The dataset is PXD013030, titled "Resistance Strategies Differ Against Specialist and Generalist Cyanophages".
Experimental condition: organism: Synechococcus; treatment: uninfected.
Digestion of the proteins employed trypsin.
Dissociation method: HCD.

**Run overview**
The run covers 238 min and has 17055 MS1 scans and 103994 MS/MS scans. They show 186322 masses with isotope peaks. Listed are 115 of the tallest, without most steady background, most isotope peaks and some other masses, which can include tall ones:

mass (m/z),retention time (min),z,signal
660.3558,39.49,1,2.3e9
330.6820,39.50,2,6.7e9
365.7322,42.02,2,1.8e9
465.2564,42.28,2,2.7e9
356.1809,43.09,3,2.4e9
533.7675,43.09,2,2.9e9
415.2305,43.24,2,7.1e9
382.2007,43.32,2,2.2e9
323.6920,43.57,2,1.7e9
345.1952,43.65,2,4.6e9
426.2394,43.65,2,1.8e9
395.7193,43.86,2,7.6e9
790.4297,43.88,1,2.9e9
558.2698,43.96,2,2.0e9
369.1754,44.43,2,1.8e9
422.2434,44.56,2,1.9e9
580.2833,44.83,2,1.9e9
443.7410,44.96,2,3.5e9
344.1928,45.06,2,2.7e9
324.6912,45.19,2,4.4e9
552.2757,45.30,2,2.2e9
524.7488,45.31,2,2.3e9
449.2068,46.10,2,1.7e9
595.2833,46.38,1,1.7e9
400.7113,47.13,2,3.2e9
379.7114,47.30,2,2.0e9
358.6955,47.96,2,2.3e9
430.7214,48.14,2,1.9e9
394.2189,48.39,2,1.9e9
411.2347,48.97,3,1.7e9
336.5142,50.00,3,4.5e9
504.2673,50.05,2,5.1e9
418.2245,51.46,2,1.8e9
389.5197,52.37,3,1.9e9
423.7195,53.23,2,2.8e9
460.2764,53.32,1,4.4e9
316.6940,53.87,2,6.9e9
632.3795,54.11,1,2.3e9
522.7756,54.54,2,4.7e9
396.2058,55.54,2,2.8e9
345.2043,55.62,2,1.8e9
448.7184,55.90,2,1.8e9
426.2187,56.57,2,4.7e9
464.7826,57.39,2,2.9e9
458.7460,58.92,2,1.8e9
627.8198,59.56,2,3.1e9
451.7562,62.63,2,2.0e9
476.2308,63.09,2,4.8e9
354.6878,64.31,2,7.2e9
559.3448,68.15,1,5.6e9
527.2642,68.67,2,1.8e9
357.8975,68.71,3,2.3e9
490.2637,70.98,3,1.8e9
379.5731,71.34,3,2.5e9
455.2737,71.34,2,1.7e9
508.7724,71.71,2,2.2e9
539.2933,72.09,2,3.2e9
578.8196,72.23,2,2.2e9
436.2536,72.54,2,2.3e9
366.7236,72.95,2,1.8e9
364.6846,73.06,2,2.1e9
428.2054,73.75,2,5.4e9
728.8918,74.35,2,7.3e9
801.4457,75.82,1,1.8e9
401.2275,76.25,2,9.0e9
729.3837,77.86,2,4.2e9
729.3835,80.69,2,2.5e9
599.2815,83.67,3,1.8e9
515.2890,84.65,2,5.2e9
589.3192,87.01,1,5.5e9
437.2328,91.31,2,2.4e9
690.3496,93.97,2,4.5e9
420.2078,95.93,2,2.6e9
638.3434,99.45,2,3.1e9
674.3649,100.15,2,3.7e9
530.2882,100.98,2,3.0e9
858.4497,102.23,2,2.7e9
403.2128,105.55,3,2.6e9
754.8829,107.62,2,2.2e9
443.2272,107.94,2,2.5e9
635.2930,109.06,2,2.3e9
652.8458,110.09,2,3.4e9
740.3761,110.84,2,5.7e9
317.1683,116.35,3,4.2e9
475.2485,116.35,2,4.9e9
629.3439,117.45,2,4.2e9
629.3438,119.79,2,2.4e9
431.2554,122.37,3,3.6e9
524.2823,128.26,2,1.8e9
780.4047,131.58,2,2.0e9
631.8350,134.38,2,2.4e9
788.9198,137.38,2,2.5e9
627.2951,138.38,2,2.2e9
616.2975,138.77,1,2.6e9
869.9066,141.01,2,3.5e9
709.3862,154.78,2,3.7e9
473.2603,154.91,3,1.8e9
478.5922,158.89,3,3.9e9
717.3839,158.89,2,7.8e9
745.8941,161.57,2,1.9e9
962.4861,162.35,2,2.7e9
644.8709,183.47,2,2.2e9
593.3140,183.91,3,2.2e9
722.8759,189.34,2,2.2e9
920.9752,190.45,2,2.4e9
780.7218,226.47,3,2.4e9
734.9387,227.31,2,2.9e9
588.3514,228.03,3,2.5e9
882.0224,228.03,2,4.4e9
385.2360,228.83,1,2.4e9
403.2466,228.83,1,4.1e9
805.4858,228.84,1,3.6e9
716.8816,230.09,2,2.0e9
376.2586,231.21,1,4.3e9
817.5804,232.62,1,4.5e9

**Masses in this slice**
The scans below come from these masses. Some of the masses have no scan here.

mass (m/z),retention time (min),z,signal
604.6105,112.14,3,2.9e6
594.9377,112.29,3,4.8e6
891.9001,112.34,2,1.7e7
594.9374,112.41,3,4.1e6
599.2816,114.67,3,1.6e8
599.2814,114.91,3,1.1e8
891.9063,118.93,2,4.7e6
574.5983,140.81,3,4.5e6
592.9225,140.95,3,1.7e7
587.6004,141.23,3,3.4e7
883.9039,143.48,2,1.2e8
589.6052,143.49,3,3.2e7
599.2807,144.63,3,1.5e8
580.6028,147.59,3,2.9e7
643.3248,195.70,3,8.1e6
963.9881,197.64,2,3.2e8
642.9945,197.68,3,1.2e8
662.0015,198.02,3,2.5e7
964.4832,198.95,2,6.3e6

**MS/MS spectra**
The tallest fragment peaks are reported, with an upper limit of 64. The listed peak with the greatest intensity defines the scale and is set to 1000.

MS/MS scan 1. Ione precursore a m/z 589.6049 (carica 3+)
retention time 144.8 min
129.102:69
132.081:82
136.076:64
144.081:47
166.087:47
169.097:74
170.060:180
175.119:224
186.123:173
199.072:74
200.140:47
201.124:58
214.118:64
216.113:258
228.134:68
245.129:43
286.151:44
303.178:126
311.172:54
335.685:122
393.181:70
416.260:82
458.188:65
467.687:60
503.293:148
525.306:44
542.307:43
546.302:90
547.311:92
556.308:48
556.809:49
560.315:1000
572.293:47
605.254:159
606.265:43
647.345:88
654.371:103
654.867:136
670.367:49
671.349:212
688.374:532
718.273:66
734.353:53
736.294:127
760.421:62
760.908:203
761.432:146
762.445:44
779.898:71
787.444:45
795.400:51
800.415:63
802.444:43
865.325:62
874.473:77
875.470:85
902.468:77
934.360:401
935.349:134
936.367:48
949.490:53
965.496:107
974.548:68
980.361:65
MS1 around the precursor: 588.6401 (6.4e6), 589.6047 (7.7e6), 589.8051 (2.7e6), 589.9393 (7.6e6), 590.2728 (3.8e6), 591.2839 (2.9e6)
Fragment ions:
- y1, 175.119
- y2, 303.178
- y3, 416.260
- y4, 503.293
- y5, 560.315
- y6, 688.374
- y7, 787.444
- y8, 902.468
- b2, 245.129
- b6, 605.254
- b7, 736.294
- b8, 865.325
- b9, 980.361
- y2-NH3, 286.151
- y5-H2O, 542.307
- y6-H2O, 670.367
- y6-NH3, 671.349
- y6-H2O(2+), 335.685
- b7-H2O, 718.273
- int. VQ-CO, 200.140
- int. SI, 201.124
- int. VQ, 228.134
- int. PSASD, 458.188
Call: FPSASDMES(fo)VQGSIQR (confidence 0.85)

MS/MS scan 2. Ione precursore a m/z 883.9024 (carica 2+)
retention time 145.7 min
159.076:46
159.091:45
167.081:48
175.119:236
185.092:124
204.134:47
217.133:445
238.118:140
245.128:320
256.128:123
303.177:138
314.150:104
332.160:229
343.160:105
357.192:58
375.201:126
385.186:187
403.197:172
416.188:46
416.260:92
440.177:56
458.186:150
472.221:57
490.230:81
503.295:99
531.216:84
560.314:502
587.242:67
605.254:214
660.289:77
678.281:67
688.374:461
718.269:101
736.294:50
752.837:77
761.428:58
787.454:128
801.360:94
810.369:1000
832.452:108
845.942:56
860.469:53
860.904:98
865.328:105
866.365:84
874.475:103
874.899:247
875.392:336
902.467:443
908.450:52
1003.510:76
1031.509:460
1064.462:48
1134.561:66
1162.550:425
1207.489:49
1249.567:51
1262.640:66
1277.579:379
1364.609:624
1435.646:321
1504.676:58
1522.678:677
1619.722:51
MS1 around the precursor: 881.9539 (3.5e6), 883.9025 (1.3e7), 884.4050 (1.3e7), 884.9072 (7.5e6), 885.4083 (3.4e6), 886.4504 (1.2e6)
Same neutral mass as scan 1, at another charge. Recurring here: that scan's b7, y1, y2, y3, y4, y5, y6 and y8.
Fragment ions:
- y1, 175.119
- y2, 303.177
- y3, 416.260
- y4, 503.295
- y5, 560.314
- y6, 688.374
- y8, 902.467
- y9, 1031.509
- y10, 1162.550
- y11, 1277.579
- y12, 1364.609
- y13, 1435.646
- y14, 1522.678
- y15, 1619.722
- y15(2+), 810.369
- b2, 245.128
- b3, 332.160
- b4, 403.197
- b5, 490.230
- b6, 605.254
- b7, 736.294
- b11, 1207.489
- y14-H2O, 1504.676
- y14-H2O(2+), 752.837
- y15-H2O(2+), 801.360
- b3-H2O, 314.150
- b4-H2O, 385.186
- b5-H2O, 472.221
- b6-H2O, 587.242
- a2, 217.133
- a4, 375.201
- p-H2O(2+), 874.899
- p-NH3(2+), 875.392
- int. SA, 159.076
- int. PS-H2O, 167.081
- int. PS, 185.092
- int. PSA-H2O, 238.118
- int. PSA, 256.128
- int. S(fo)VQ, 343.160
- int. PSASD, 458.186
Call: FPSASDMES(fo)VQGSIQR (confidence 0.90)

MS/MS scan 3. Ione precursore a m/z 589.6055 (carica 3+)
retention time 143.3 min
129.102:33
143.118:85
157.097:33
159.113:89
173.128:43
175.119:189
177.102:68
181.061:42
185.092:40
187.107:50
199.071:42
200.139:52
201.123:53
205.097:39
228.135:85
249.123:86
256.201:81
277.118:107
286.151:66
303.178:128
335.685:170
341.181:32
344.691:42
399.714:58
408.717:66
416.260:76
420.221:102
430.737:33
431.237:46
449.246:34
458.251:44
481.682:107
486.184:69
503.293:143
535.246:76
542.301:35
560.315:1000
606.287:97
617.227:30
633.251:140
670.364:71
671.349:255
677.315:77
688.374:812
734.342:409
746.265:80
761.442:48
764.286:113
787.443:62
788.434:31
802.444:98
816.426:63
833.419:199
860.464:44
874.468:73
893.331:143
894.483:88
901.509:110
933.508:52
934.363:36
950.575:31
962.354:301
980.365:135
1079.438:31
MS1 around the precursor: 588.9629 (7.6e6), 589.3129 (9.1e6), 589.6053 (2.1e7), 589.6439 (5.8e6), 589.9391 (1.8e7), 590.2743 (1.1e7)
Fragment ions:
- y1, 175.119
- y2, 303.178
- y3, 416.260
- y4, 503.293
- y5, 560.315
- y6, 688.374
- y6(2+), 344.691
- y7, 787.443
- y8, 874.468
- b6, 633.251
- b7, 764.286
- b8, 893.331
- b9, 980.365
- b10, 1079.438
- y2-NH3, 286.151
- y5-H2O, 542.301
- y6-H2O, 670.364
- y6-NH3, 671.349
- y6-H2O(2+), 335.685
- b9-H2O, 962.354
- int. PS-CO, 157.097
- int. SV-CO, 159.113
- int. SI-CO, 173.128
- int. PS, 185.092
- int. SV, 187.107
- int. VQ-CO, 200.139
- int. SI, 201.123
- int. VQ, 228.135
- int. PSAS(fo)D, 486.184
- int. PSAS(fo)DM, 617.227
Call: FPSAS(fo)DMESVQGSIQR (confidence 0.35); alternatively FPS(fo)ASDMESVQGSIQR (confidence 0.35); alternatively (fo)-FPSASDMESVQGSIQR (confidence 0.15)
Positional isomers that this scan does not fully resolve.

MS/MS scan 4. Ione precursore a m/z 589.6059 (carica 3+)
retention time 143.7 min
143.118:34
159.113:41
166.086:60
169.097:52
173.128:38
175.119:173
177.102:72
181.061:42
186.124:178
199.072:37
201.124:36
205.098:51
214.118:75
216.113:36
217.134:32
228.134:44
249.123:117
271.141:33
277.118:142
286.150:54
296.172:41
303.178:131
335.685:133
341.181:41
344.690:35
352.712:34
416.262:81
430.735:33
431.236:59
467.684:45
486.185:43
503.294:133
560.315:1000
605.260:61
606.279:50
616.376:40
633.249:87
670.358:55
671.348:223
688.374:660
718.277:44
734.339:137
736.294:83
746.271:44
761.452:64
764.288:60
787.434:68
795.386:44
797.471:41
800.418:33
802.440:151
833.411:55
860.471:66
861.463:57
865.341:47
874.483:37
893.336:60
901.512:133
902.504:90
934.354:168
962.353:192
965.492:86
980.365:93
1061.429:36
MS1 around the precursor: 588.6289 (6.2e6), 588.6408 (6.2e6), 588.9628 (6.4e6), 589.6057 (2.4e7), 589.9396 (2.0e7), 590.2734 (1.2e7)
Fragment ions:
- y1, 175.119
- y2, 303.178
- y3, 416.262
- y4, 503.294
- y5, 560.315
- y6, 688.374
- y6(2+), 344.690
- y7, 787.434
- b6, 633.249
- b7, 764.288
- b8, 893.336
- b9, 980.365
- y2-NH3, 286.150
- y6-H2O, 670.358
- y6-NH3, 671.348
- y6-H2O(2+), 335.685
- b9-H2O, 962.353
- b10-H2O, 1061.429
- a2, 217.134
- a6, 605.260
- a7, 736.294
- a8, 865.341
- int. SI-CO, 173.128
- int. SI, 201.124
- int. VQ, 228.134
- int. PSAS(fo)D, 486.185
Call: FPSAS(fo)DMESVQGSIQR (confidence 0.35); alternatively FPS(fo)ASDMESVQGSIQR (confidence 0.35); alternatively FPSASDMES(fo)VQGSIQR (confidence 0.10); alternatively (fo)-FPSASDMESVQGSIQR (confidence 0.05)
Positional isomers that this scan does not fully resolve.

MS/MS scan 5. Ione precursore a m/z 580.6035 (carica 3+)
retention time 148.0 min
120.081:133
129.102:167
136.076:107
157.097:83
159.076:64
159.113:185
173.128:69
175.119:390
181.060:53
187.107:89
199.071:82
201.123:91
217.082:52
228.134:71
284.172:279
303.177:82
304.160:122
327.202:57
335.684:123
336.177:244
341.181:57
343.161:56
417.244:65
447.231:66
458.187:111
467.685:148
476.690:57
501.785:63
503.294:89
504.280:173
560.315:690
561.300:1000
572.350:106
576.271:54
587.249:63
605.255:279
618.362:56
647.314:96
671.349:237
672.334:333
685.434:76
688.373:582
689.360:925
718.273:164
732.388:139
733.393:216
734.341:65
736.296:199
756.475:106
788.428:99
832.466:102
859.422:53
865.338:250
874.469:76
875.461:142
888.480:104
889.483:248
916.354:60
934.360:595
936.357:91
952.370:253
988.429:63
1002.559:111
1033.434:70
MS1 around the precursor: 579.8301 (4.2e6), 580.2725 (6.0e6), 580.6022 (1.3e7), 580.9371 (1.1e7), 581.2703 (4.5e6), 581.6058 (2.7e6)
Compared with scan 2, the neutral mass is about 27.00 Da lighter. Recurring here: scan 2's b6, b7 and y1. Shifted by that mass: scan 2's y8 to 875.461.
Fragment ions:
- y1, 175.119
- y2, 304.160
- y3, 417.244
- y4, 504.280
- y5, 561.300
- y6, 689.360
- y7, 788.428
- y8, 875.461
- b6, 605.255
- b7, 736.296
- b8, 865.338
- b9, 952.370
- y6-H2O, 671.349
- y6-NH3, 672.334
- y6-H2O(2+), 336.177
- b6-H2O, 587.249
- b7-H2O, 718.273
- b9-H2O, 934.360
- b10-H2O, 1033.434
- int. SA, 159.076
- int. SV-CO, 159.113
- int. SI-CO, 173.128
- int. SV, 187.107
- int. ES-H2O, 199.071
- int. SI, 201.123
- int. ES, 217.082
- int. VQ, 228.134
- int. PSAS, 343.161
- int. PSASD, 458.187
- immonium F, 120.081
Call: FPSASDMESVQGSIQ(deam)R (confidence 0.95)

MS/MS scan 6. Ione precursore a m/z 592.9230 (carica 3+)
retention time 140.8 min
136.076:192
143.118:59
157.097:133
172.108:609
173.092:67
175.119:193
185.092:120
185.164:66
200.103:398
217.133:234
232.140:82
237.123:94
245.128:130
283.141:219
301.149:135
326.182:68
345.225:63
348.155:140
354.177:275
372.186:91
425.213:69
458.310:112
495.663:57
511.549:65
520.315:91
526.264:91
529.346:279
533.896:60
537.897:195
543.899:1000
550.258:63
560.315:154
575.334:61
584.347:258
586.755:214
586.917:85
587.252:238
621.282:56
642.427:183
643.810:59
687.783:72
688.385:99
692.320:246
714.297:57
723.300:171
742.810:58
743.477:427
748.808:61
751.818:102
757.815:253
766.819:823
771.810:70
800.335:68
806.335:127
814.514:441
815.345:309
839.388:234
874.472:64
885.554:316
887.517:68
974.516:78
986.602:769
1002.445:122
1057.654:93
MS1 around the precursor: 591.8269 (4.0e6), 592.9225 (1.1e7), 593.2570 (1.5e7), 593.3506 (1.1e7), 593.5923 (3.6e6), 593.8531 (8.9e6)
Against scan 1, the neutral mass is about 9.95 Da heavier. Shared peaks include that scan's b2, y1 and y5.
Fragment ions:
- y1, 175.119
- y5, 560.315
- y8, 874.472
- y10(2+), 586.755
- y12(2+), 687.783
- y13(2+), 723.300
- y14(2+), 766.819
- y14(3+), 511.549
- y15(2+), 815.345
- y15(3+), 543.899
- b2, 245.128
- y13-H2O(2+), 714.297
- y14-H2O(2+), 757.815
- y15-H2O(2+), 806.335
- a2, 217.133
- p-H2O(3+), 586.917
- p-NH3(3+), 587.252
- int. SVQG, 372.186
Call: FPSASDMESVQGSIQR plus a calcium ion in place of two protons (+37.947 Da), site not determined (confidence 0.90)

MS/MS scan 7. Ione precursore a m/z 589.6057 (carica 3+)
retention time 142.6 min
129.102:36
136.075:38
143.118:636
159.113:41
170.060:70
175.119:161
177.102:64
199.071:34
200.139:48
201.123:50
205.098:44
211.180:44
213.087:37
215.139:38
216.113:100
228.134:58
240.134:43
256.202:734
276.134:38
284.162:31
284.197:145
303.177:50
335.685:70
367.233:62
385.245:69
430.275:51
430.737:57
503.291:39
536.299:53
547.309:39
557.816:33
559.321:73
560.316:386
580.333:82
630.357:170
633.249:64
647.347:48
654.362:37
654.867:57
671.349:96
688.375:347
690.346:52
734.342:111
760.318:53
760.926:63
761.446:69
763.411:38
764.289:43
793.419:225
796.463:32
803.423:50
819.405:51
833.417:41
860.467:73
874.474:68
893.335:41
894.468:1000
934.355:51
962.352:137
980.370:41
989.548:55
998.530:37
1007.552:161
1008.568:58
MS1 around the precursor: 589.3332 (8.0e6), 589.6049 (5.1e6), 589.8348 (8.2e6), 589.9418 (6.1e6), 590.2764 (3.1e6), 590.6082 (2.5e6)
Fragment ions:
- y1, 175.119
- y2, 303.177
- y4, 503.291
- y5, 560.316
- y6, 688.375
- y8, 874.474
- b6, 633.249
- b7, 764.289
- b8, 893.335
- b9, 980.370
- y6-NH3, 671.349
- y6-H2O(2+), 335.685
- b9-H2O, 962.352
Call: FPS(fo)ASDMESVQGSIQR (confidence 0.35); alternatively FPSAS(fo)DMESVQGSIQR (confidence 0.35); alternatively (fo)-FPSASDMESVQGSIQR (confidence 0.15)
Positional isomers that this scan does not fully resolve.

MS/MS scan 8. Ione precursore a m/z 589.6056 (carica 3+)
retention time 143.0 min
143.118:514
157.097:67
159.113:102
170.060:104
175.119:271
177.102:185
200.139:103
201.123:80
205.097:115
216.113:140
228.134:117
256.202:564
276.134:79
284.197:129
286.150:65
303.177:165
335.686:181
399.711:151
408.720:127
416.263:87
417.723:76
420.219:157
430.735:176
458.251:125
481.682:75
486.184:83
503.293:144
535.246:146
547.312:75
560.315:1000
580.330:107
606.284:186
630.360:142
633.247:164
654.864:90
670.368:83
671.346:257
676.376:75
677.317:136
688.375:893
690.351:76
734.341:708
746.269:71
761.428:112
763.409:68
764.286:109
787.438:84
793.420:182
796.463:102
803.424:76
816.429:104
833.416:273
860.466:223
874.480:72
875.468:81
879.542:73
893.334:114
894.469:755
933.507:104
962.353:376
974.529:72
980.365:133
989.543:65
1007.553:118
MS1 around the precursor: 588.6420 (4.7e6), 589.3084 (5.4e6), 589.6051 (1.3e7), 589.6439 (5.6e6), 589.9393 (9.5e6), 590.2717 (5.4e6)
Fragment ions:
- y1, 175.119
- y2, 303.177
- y3, 416.263
- y4, 503.293
- y5, 560.315
- y6, 688.375
- y7, 787.438
- y8, 874.480
- b6, 633.247
- b7, 764.286
- b8, 893.334
- b9, 980.365
- y2-NH3, 286.150
- y6-H2O, 670.368
- y6-NH3, 671.346
- y6-H2O(2+), 335.686
- b9-H2O, 962.353
- int. PS(fo)ASD, 486.184
Call: FPS(fo)ASDMESVQGSIQR (confidence 0.40); alternatively FPSAS(fo)DMESVQGSIQR (confidence 0.40); alternatively (fo)-FPSASDMESVQGSIQR (confidence 0.10)
Positional isomers that this scan does not fully resolve.

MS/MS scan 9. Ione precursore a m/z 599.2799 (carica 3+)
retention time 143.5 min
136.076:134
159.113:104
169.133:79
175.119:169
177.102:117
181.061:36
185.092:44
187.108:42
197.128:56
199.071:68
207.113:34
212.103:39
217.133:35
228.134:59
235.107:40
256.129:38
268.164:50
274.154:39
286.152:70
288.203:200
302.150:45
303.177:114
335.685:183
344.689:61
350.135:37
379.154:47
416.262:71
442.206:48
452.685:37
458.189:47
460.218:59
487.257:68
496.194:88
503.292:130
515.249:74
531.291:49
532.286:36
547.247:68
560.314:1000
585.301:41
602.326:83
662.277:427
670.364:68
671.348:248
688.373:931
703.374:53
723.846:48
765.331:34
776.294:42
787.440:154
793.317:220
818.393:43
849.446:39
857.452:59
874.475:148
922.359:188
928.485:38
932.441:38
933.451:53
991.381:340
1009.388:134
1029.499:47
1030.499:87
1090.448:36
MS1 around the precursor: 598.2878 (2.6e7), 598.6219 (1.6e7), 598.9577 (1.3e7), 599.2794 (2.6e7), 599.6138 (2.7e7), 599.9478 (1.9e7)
Compared with scan 6, the neutral mass is about 19.07 Da heavier. Recurring here: that scan's y1, y5 and y8.
Fragment ions:
- y1, 175.119
- y2, 303.177
- y3, 416.262
- y4, 503.292
- y5, 560.314
- y6, 688.373
- y6(2+), 344.689
- y7, 787.440
- y8, 874.475
- b2, 302.150
- b4, 460.218
- b5, 547.247
- b6, 662.277
- b7, 793.317
- b8, 922.359
- b9, 1009.388
- y2-NH3, 286.152
- y6-H2O, 670.364
- y6-NH3, 671.348
- y6-H2O(2+), 335.685
- y8-NH3, 857.452
- b4-H2O, 442.206
- b9-H2O, 991.381
- b10-H2O, 1090.448
- a1, 177.102
- a2, 274.154
- int. SV-CO, 159.113
- int. PS, 185.092
- int. SV, 187.108
- int. VQ, 228.134
- int. PSA, 256.129
- int. PSASD, 458.189
Call: (cam)-FPSASDMESVQGSIQR (confidence 0.70)

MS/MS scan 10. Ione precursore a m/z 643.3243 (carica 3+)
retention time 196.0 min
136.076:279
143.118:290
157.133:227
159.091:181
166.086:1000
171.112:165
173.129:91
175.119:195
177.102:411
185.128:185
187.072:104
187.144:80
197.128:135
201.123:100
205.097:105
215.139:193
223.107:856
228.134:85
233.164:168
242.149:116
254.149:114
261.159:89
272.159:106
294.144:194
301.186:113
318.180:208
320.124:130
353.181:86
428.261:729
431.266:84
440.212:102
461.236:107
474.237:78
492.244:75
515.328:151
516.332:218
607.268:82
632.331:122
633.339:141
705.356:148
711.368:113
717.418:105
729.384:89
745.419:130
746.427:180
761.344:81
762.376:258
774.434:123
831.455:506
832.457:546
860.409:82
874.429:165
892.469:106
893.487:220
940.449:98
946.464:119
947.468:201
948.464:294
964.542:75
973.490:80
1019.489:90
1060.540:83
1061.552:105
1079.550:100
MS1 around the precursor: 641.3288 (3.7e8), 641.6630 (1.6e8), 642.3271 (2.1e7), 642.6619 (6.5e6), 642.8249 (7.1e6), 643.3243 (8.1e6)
Fragment ions:
- y4, 461.236
- y6, 705.356
- y6(2+), 353.181
- y7, 762.376
- y8, 948.464
- y9, 1019.489
- b2, 171.112
- b3, 228.134
- y2-NH3, 201.123
- a2, 143.118
- immonium W, 159.091
Call: GIGEDPVLQAWGPFN(deam)QAK (confidence 0.60); alternatively GIGEDPVLQAWGPFNQ(deam)AK (confidence 0.20)
Positional isomers that this scan does not fully resolve.

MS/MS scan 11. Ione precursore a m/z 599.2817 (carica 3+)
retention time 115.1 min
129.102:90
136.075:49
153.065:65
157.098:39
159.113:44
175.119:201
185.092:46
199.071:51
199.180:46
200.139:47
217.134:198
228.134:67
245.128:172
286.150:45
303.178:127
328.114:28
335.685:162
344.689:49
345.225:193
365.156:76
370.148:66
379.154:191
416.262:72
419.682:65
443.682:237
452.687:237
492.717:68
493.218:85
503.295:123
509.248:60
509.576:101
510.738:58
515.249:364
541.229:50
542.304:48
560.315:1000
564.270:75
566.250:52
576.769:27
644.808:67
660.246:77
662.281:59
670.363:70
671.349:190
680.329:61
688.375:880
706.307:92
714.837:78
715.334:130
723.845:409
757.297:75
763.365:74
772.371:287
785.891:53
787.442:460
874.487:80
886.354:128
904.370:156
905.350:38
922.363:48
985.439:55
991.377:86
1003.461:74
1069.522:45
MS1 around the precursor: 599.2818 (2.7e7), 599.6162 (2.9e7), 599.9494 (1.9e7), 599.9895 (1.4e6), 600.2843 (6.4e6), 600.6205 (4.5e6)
Fragment ions:
- y1, 175.119
- y2, 303.178
- y3, 416.262
- y4, 503.295
- y5, 560.315
- y6, 688.375
- y6(2+), 344.689
- y7, 787.442
- b2, 245.128
- b6, 662.281
- b8, 922.363
- y2-NH3, 286.150
- y5-H2O, 542.304
- y6-H2O, 670.363
- y6-NH3, 671.349
- y6-H2O(2+), 335.685
- y11-H2O(2+), 644.808
- b9-H2O, 991.377
- a2, 217.134
- int. PS-CO, 157.098
- int. PS, 185.092
- int. VQ-CO, 200.139
- int. VQ, 228.134
Call: FPSASD(cam)MESVQGSIQR (confidence 0.40); alternatively (cam)-FPSASDMESVQGSIQR (confidence 0.15); alternatively FPSASDM(cam)ESVQGSIQR (confidence 0.10); alternatively FPSASDME(cam)SVQGSIQR (confidence 0.05)
Positional isomers that this scan does not fully resolve.

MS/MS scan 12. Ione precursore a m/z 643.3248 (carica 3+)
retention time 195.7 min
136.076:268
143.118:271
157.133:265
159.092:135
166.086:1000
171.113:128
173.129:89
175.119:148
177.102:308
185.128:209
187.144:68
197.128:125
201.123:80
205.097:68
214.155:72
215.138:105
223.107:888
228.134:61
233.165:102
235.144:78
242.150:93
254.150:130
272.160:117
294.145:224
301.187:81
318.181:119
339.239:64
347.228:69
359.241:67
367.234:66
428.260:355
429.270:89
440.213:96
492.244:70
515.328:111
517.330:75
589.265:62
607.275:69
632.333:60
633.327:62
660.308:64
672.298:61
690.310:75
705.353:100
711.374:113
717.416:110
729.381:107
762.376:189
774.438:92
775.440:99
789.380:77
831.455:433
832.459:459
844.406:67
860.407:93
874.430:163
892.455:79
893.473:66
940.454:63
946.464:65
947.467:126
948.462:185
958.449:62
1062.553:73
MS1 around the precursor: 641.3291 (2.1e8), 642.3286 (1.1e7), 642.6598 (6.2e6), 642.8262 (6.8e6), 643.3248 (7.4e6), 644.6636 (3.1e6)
Fragment ions:
- y6, 705.353
- y7, 762.376
- y8, 948.462
- b2, 171.113
- b3, 228.134
- y2-NH3, 201.123
- a2, 143.118
- immonium W, 159.092
Call: GIGEDPVLQAWGPFN(deam)QAK (confidence 0.35); alternatively GIGEDPVLQAWGPFNQ(deam)AK (confidence 0.10)
Positional isomers that this scan does not fully resolve.

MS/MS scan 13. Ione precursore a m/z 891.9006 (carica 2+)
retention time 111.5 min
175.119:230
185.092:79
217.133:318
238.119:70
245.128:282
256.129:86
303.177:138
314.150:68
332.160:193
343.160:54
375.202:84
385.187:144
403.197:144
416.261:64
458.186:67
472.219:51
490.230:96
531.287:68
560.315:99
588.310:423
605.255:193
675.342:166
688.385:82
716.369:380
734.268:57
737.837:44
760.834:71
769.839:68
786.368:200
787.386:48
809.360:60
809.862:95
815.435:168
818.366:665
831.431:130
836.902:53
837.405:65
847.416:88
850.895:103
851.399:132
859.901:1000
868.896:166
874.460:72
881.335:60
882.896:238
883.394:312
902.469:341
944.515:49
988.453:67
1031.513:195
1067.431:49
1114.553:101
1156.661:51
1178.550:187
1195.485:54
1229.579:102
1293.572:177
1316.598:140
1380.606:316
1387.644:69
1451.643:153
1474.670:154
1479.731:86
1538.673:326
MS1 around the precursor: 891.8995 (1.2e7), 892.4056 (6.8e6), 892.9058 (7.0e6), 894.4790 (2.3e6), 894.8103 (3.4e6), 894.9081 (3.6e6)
Relative to scan 1, the neutral mass is about 15.99 Da heavier. The peaks in common include that scan's b2, b6, y1, y2, y3 and y8. Moved by the same mass: scan 1's b8 to 881.335.
Fragment ions:
- y1, 175.119
- y2, 303.177
- y3, 416.261
- y4, 531.287
- y5, 588.310
- y6, 716.369
- y7, 815.435
- y8, 902.469
- y9, 1031.513
- y10, 1178.550
- y11, 1293.572
- y12, 1380.606
- y13, 1451.643
- y14, 1538.673
- y14(2+), 769.839
- y15(2+), 818.366
- b2, 245.128
- b3, 332.160
- b4, 403.197
- b5, 490.230
- b6, 605.255
- b8, 881.335
- b10, 1067.431
- b11, 1195.485
- y10-CH4SO, 1114.553
- y11-CH4SO, 1229.579
- y12-CH4SO, 1316.598
- y13-CH4SO, 1387.644
- y14-CH4SO, 1474.670
- y14-CH4SO(2+), 737.837
- y14-H2O(2+), 760.834
- y15-CH4SO(2+), 786.368
- y15-H2O(2+), 809.360
- b3-H2O, 314.150
- b4-H2O, 385.187
- b5-H2O, 472.219
- a2, 217.133
- a4, 375.202
- p-CH4SO(2+), 859.901
- p-H2O(2+), 882.896
- p-NH3(2+), 883.394
- int. PS, 185.092
- int. PSA-H2O, 238.119
- int. PSA, 256.129
- int. PSAS, 343.160
- int. PSASD, 458.186
- y15-H2O(2+) isotope, 809.862
Call: FPSASDM(ox)ESVQGS(fo)IQR (confidence 0.90)

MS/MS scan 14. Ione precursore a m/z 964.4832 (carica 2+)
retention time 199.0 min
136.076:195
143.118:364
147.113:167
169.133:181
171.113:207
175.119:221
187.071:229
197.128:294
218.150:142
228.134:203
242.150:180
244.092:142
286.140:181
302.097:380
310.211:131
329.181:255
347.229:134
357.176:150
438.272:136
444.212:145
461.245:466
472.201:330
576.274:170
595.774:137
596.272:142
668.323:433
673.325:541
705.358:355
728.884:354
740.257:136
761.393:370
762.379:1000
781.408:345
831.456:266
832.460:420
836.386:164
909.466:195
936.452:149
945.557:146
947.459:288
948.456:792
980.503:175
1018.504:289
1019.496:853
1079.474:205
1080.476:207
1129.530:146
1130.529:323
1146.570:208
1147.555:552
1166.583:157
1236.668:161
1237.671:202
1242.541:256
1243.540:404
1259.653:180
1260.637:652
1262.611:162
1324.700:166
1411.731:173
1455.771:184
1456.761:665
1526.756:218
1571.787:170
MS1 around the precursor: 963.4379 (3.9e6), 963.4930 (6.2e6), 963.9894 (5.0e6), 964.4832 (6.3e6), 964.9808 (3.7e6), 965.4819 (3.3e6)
Fragment ions:
- y1, 147.113
- y2, 218.150
- y6, 705.358
- y7, 762.379
- y8, 948.456
- y9, 1019.496
- y10, 1147.555
- y11, 1260.637
- y13, 1456.761
- y13(2+), 728.884
- y14, 1571.787
- b2, 171.113
- b3, 228.134
- b4, 357.176
- b5, 472.201
- b7, 668.323
- b8, 781.408
- b9, 909.466
- b10, 980.503
- b11, 1166.583
- y3-NH3, 329.181
- y4-NH3, 444.212
- y10-NH3, 1130.529
- a2, 143.118
- int. PV-CO, 169.133
- int. GE, 187.071
- int. PV, 197.128
- int. LQ, 242.150
- int. N(deam)Q, 244.092
- int. GED, 302.097
- int. PVL, 310.211
- int. PVLQ, 438.272
Call: GIGEDPVLQAWGPFN(deam)QAK (confidence 0.55); alternatively GIGEDPVLQAWGPFNQ(deam)AK (confidence 0.40)
Positional isomers that this scan does not fully resolve.

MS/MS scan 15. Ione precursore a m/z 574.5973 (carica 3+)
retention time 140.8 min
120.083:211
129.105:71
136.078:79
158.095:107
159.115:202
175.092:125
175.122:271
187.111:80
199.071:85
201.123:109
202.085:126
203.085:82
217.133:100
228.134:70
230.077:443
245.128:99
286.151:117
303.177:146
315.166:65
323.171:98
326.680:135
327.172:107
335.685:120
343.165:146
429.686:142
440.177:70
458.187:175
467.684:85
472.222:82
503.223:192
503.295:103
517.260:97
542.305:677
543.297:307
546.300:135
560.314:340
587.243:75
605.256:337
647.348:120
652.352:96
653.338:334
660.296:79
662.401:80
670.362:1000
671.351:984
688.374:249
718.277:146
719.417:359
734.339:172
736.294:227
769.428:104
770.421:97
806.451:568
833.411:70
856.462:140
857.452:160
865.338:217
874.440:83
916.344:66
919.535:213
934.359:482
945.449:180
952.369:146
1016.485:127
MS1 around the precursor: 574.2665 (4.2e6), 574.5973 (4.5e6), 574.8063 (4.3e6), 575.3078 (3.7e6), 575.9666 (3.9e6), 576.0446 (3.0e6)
Relative to scan 5, the neutral mass is about 18.02 Da lighter. Shared peaks include that scan's b6, b7, b8, b9 and y1. Shifted by that mass: scan 5's y6 to 671.351, y7 to 770.421, y8 to 857.452.
Fragment ions:
- y1, 175.122
- y2, 303.177
- y4, 503.295
- y5, 560.314
- y6, 671.351
- y7, 770.421
- y8, 857.452
- y12(2+), 660.296
- b2, 245.128
- b6, 605.256
- b7, 736.294
- b8, 865.338
- b9, 952.369
- y1-NH3, 158.095
- y2-NH3, 286.151
- y5-H2O, 542.305
- y6-H2O, 653.338
- y6-H2O(2+), 327.172
- b5-H2O, 472.222
- b6-H2O, 587.243
- b7-H2O, 718.277
- b9-H2O, 934.359
- a2, 217.133
- int. SI, 201.123
- int. PSASD, 458.187
- immonium F, 120.083
Call: FPSASDMESVQ(-nh3)GSIQR (confidence 0.65)

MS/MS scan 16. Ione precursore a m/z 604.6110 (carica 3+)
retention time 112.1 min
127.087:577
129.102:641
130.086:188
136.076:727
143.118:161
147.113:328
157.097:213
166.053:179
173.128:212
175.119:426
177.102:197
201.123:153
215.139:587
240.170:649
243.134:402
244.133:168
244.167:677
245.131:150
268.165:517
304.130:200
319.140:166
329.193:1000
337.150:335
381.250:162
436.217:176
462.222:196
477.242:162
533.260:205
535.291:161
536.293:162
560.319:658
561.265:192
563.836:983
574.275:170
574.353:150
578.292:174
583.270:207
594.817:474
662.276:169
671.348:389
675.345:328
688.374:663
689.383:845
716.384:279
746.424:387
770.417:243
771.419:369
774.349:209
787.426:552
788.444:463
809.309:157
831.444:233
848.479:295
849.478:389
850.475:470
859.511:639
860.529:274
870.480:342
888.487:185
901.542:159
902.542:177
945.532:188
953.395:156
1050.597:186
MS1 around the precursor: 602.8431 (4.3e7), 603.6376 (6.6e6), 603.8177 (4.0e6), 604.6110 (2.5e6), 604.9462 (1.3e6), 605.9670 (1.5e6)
Fragment ions:
- y1, 175.119
- y5, 560.319
- y6, 688.374
- b6, 662.276
- b7, 809.309
- y6-NH3, 671.348
- y7-NH3, 770.417
- a1, 177.102
Call: (cam)-FPSASDM(ox)ESVQGSIQR (confidence 0.25); alternatively FPSASD(cam)M(ox)ESVQGSIQR (confidence 0.10)
Positional isomers that this scan does not fully resolve.

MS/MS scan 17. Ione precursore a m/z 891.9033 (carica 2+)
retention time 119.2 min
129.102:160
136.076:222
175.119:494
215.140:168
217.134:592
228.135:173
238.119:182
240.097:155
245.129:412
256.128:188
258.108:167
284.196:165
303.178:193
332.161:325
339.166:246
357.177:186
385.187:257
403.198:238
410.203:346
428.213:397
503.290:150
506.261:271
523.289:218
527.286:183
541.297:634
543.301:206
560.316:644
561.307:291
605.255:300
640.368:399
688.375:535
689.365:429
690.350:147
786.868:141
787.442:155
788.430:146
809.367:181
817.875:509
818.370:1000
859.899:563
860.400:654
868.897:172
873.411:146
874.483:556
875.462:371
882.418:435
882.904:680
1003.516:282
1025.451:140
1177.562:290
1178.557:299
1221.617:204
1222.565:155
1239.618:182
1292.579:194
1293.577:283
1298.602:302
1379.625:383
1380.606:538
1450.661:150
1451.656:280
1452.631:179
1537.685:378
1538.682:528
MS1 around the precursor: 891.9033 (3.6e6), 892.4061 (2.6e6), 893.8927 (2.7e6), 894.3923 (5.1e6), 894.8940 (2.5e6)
Fragment ions:
- y1, 175.119
- y2, 303.178
- y4, 503.290
- y5, 560.316
- y6, 688.375
- y7, 787.442
- y8, 874.483
- y9, 1003.516
- y12, 1380.606
- y13, 1451.656
- y14, 1538.682
- y15(2+), 818.370
- b2, 245.129
- b3, 332.161
- b4, 403.198
- y15-H2O(2+), 809.367
- b4-H2O, 385.187
- a2, 217.134
- p-CH4SO(2+), 859.899
- p-H2O(2+), 882.904
- int. PSA-H2O, 238.119
- int. PSA, 256.128
- p-CH4SO(2+) isotope, 860.400
Call: FPSAS(fo)DM(ox)ESVQGSIQR (confidence 0.30); alternatively FPSASDM(ox)ES(fo)VQGSIQR (confidence 0.25)
Positional isomers that this scan does not fully resolve.

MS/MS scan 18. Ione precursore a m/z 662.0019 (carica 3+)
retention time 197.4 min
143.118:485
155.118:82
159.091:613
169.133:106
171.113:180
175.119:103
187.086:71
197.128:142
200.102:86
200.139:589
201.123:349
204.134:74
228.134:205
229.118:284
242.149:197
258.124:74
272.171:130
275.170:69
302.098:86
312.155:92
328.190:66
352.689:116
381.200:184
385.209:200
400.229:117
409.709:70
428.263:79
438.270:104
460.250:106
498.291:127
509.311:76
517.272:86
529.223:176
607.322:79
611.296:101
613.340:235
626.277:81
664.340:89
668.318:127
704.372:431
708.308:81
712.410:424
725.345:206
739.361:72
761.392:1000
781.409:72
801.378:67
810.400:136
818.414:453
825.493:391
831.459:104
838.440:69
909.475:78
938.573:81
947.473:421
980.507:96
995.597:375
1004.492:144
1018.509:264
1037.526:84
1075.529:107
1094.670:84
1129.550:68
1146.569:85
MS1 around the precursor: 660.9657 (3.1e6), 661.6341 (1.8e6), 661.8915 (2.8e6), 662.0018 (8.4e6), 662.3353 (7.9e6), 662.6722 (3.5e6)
Fragment ions: nothing assigned
Call: unassigned

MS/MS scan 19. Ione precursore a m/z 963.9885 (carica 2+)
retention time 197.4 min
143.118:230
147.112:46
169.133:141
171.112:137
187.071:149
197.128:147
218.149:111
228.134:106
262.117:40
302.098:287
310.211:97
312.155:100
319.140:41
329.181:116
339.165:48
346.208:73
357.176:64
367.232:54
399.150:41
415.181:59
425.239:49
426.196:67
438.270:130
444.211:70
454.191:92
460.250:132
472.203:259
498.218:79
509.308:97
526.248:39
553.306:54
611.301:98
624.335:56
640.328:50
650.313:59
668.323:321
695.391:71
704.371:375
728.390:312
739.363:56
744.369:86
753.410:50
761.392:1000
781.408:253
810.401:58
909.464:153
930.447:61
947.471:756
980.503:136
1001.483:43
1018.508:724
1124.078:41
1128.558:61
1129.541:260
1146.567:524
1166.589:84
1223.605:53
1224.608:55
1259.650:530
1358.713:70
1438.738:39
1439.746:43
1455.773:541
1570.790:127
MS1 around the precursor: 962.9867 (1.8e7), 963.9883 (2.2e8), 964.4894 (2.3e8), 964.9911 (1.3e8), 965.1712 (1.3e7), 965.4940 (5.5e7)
Fragment ions:
- y1, 147.112
- y2, 218.149
- y3, 346.208
- y4, 460.250
- y6, 704.371
- y7, 761.392
- y8, 947.471
- y9, 1018.508
- y10, 1146.567
- y11, 1259.650
- y12, 1358.713
- y13, 1455.773
- y13(2+), 728.390
- y14, 1570.790
- b2, 171.112
- b3, 228.134
- b4, 357.176
- b5, 472.203
- b7, 668.323
- b8, 781.408
- b9, 909.464
- b10, 980.503
- b11, 1166.589
- b12, 1223.605
- y3-NH3, 329.181
- y7-NH3, 744.369
- y8-NH3, 930.447
- y9-NH3, 1001.483
- y10-NH3, 1129.541
- y13-NH3, 1438.738
- b4-H2O, 339.165
- b5-H2O, 454.191
- b7-H2O, 650.313
- a2, 143.118
- a5, 444.211
- a7, 640.328
- a8, 753.410
- int. PV-CO, 169.133
- int. GE, 187.071
- int. PV, 197.128
- int. FN, 262.117
- int. GED, 302.098
- int. PVL, 310.211
- int. DPV, 312.155
- int. GEDP, 399.150
- int. IGED, 415.181
- int. DPVL, 425.239
- int. PVLQ, 438.270
- int. PVLQA, 509.308
- int. PVLQAW, 695.391
- b12 isotope, 1224.608
- y13-NH3 isotope, 1439.746
Call: GIGEDPVLQAWGPFNQAK (confidence 0.99)

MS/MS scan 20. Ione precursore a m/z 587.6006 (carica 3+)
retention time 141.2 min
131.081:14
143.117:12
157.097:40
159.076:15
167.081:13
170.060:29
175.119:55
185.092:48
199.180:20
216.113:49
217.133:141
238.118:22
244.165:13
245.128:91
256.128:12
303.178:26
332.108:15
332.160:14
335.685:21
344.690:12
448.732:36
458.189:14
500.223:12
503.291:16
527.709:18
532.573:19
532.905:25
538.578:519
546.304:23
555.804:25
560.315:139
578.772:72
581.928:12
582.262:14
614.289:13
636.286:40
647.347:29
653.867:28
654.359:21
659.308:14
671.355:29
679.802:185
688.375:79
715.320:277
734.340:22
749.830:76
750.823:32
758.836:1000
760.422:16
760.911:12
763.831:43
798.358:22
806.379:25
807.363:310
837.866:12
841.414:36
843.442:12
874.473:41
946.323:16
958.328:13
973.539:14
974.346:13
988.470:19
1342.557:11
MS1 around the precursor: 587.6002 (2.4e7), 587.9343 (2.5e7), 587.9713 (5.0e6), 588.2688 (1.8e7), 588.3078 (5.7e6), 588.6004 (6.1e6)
Relative to scan 2, the neutral mass is about 6.01 Da lighter. Recurring here: that scan's b2, b3, y1, y2, y4, y5 and y6. Shifted by that mass, divided by the ion's charge: scan 2's y15(2+) to 807.363.
Fragment ions:
- y1, 175.119
- y2, 303.178
- y4, 503.291
- y5, 560.315
- y6, 688.375
- y6(2+), 344.690
- y8, 874.473
- y10(2+), 578.772
- y11(2+), 636.286
- y12(2+), 679.802
- y13(2+), 715.320
- y14(2+), 758.836
- y15(2+), 807.363
- y15(3+), 538.578
- b2, 245.128
- b3, 332.160
- b9, 974.346
- y6-H2O(2+), 335.685
- y14-H2O(2+), 749.830
- y15-H2O(2+), 798.358
- a2, 217.133
- p-NH3(3+), 581.928
- int. SA-CO, 131.081
- int. PS-CO, 157.097
- int. SA, 159.076
- int. PS-H2O, 167.081
- int. PS, 185.092
- int. PSA-H2O, 238.118
- int. PSA, 256.128
- int. PSASD, 458.189
- p-NH3(3+) isotope, 582.262
Call: FPSASDMESVQGSIQR with a sodium ion in place of a proton (+21.982 Da) (unlocalised) (confidence 0.90)

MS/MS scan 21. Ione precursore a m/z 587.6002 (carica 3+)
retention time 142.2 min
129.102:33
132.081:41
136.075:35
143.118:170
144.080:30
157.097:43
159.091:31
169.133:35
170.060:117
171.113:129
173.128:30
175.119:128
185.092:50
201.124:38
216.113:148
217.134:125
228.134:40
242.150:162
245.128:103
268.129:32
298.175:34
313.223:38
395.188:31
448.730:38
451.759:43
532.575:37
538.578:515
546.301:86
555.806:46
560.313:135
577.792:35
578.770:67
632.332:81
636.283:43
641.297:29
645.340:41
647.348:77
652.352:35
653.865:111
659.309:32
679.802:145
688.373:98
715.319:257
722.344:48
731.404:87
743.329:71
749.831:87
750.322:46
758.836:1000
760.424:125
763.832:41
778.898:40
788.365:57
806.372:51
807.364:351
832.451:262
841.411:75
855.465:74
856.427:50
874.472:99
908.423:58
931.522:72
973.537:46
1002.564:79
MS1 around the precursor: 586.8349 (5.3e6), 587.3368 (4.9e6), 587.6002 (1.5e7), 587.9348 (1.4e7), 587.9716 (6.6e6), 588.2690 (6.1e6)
Same precursor as scan 20. A modification may sit on another residue here, which would move the fragments between the two sites. Shared peaks include that scan's y6, y8, y11(2+), y12(2+), y13(2+), y14(2+), y15(2+) and y15(3+).
Fragment ions:
- y1, 175.119
- y5, 560.313
- y6, 688.373
- y8, 874.472
- y11(2+), 636.283
- y12(2+), 679.802
- y13(2+), 715.319
- y14(2+), 758.836
- y15(2+), 807.364
- y15(3+), 538.578
- b2, 245.128
- y14-H2O(2+), 749.831
- y14-NH3(2+), 750.322
- a2, 217.134
- int. PS-CO, 157.097
- int. SI-CO, 173.128
- int. PS, 185.092
- int. SI, 201.124
- int. VQ, 228.134
- int. IQ, 242.150
Call: FPSASDMESVQGSIQR and a sodium ion in place of a proton (+21.982 Da), position not fixed by the fragments (confidence 0.90)

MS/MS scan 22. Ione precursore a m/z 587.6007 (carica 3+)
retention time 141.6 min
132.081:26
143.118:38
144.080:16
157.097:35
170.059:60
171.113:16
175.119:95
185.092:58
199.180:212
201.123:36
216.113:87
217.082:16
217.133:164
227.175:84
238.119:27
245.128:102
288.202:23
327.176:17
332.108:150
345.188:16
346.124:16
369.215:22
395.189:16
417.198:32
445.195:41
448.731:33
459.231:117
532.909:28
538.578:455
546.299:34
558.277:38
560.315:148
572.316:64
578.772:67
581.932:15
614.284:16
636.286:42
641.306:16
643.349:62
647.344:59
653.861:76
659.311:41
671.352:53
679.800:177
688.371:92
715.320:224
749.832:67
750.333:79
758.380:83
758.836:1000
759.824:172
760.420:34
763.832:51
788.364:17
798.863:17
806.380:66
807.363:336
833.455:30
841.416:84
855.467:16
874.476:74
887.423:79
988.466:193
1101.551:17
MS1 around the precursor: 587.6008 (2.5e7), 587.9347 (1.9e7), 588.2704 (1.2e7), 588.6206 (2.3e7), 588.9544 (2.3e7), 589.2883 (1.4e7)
The same precursor as scan 20 and at about the same time. Shared peaks include scan 20's y8, y10(2+), y11(2+), y12(2+), y13(2+), y14(2+), y15(2+) and y15(3+).
Fragment ions:
- y1, 175.119
- y5, 560.315
- y6, 688.371
- y8, 874.476
- y10(2+), 578.772
- y11(2+), 636.286
- y12(2+), 679.800
- y13(2+), 715.320
- y14(2+), 758.836
- y15(2+), 807.363
- y15(3+), 538.578
- b2, 245.128
- y6-NH3, 671.352
- y14-H2O(2+), 749.832
- a2, 217.133
- int. PS-CO, 157.097
- int. PS, 185.092
- int. SI, 201.123
- y14-H2O(2+) isotope, 750.333
Call: FPSASDMESVQGSIQR, carrying a sodium ion in place of a proton (+21.982 Da) at an undetermined site (confidence 0.90)

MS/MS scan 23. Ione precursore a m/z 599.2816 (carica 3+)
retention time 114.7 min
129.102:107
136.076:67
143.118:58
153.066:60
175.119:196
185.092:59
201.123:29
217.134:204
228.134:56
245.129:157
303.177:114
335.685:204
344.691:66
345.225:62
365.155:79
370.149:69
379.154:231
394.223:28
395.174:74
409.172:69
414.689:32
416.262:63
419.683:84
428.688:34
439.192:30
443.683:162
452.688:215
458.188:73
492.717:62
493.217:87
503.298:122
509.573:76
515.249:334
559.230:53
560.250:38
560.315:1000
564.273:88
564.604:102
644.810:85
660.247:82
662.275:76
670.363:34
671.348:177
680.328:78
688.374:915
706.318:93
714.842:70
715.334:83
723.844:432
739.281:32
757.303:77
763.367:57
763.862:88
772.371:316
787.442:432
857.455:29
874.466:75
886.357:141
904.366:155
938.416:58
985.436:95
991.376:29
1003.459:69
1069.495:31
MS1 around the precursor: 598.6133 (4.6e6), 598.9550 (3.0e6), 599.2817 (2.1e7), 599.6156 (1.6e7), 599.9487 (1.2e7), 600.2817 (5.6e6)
Fragment ions:
- y1, 175.119
- y2, 303.177
- y3, 416.262
- y4, 503.298
- y5, 560.315
- y6, 688.374
- y6(2+), 344.691
- y7, 787.442
- y7(2+), 394.223
- y8, 874.466
- b2, 245.129
- b6, 662.275
- y6-H2O, 670.363
- y6-NH3, 671.348
- y6-H2O(2+), 335.685
- y8-NH3, 857.455
- y13-H2O(2+), 723.844
- b9-H2O, 991.376
- a2, 217.134
- int. PS, 185.092
- int. SI, 201.123
- int. VQ, 228.134
Call: FPSASD(cam)MESVQGSIQR (confidence 0.40); alternatively (cam)-FPSASDMESVQGSIQR (confidence 0.15); alternatively FPSASDM(cam)ESVQGSIQR (confidence 0.10); alternatively FPSASDME(cam)SVQGSIQR (confidence 0.05)
Positional isomers that this scan does not fully resolve.

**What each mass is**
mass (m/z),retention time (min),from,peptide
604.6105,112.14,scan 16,(cam)-FPSASDM(ox)ESVQGSIQR (only a guess)
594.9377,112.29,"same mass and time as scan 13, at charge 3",FPSASDM(ox)ESVQGS(fo)IQR
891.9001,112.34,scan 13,FPSASDM(ox)ESVQGS(fo)IQR
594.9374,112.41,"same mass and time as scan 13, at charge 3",FPSASDM(ox)ESVQGS(fo)IQR
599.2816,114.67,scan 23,FPSASD(cam)MESVQGSIQR (only a guess)
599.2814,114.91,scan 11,FPSASD(cam)MESVQGSIQR (only a guess)
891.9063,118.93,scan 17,FPSAS(fo)DM(ox)ESVQGSIQR (only a guess)
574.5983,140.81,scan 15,FPSASDMESVQ(-nh3)GSIQR (uncertain)
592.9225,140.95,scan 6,"FPSASDMESVQGSIQR and a calcium ion in place of two protons (+37.947 Da), position not fixed by the fragments"
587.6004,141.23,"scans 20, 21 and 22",FPSASDMESVQGSIQR with a sodium ion in place of a proton (+21.982 Da); the site is not settled
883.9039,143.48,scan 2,FPSASDMES(fo)VQGSIQR
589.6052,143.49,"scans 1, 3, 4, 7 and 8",FPSASDMES(fo)VQGSIQR
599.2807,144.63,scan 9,(cam)-FPSASDMESVQGSIQR (uncertain)
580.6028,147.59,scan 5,FPSASDMESVQGSIQ(deam)R
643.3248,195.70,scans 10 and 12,GIGEDPVLQAWGPFN(deam)QAK (uncertain)
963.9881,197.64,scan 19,GIGEDPVLQAWGPFNQAK
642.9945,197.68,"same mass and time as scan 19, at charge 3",GIGEDPVLQAWGPFNQAK
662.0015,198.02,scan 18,unassigned
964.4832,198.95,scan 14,GIGEDPVLQAWGPFN(deam)QAK (site uncertain)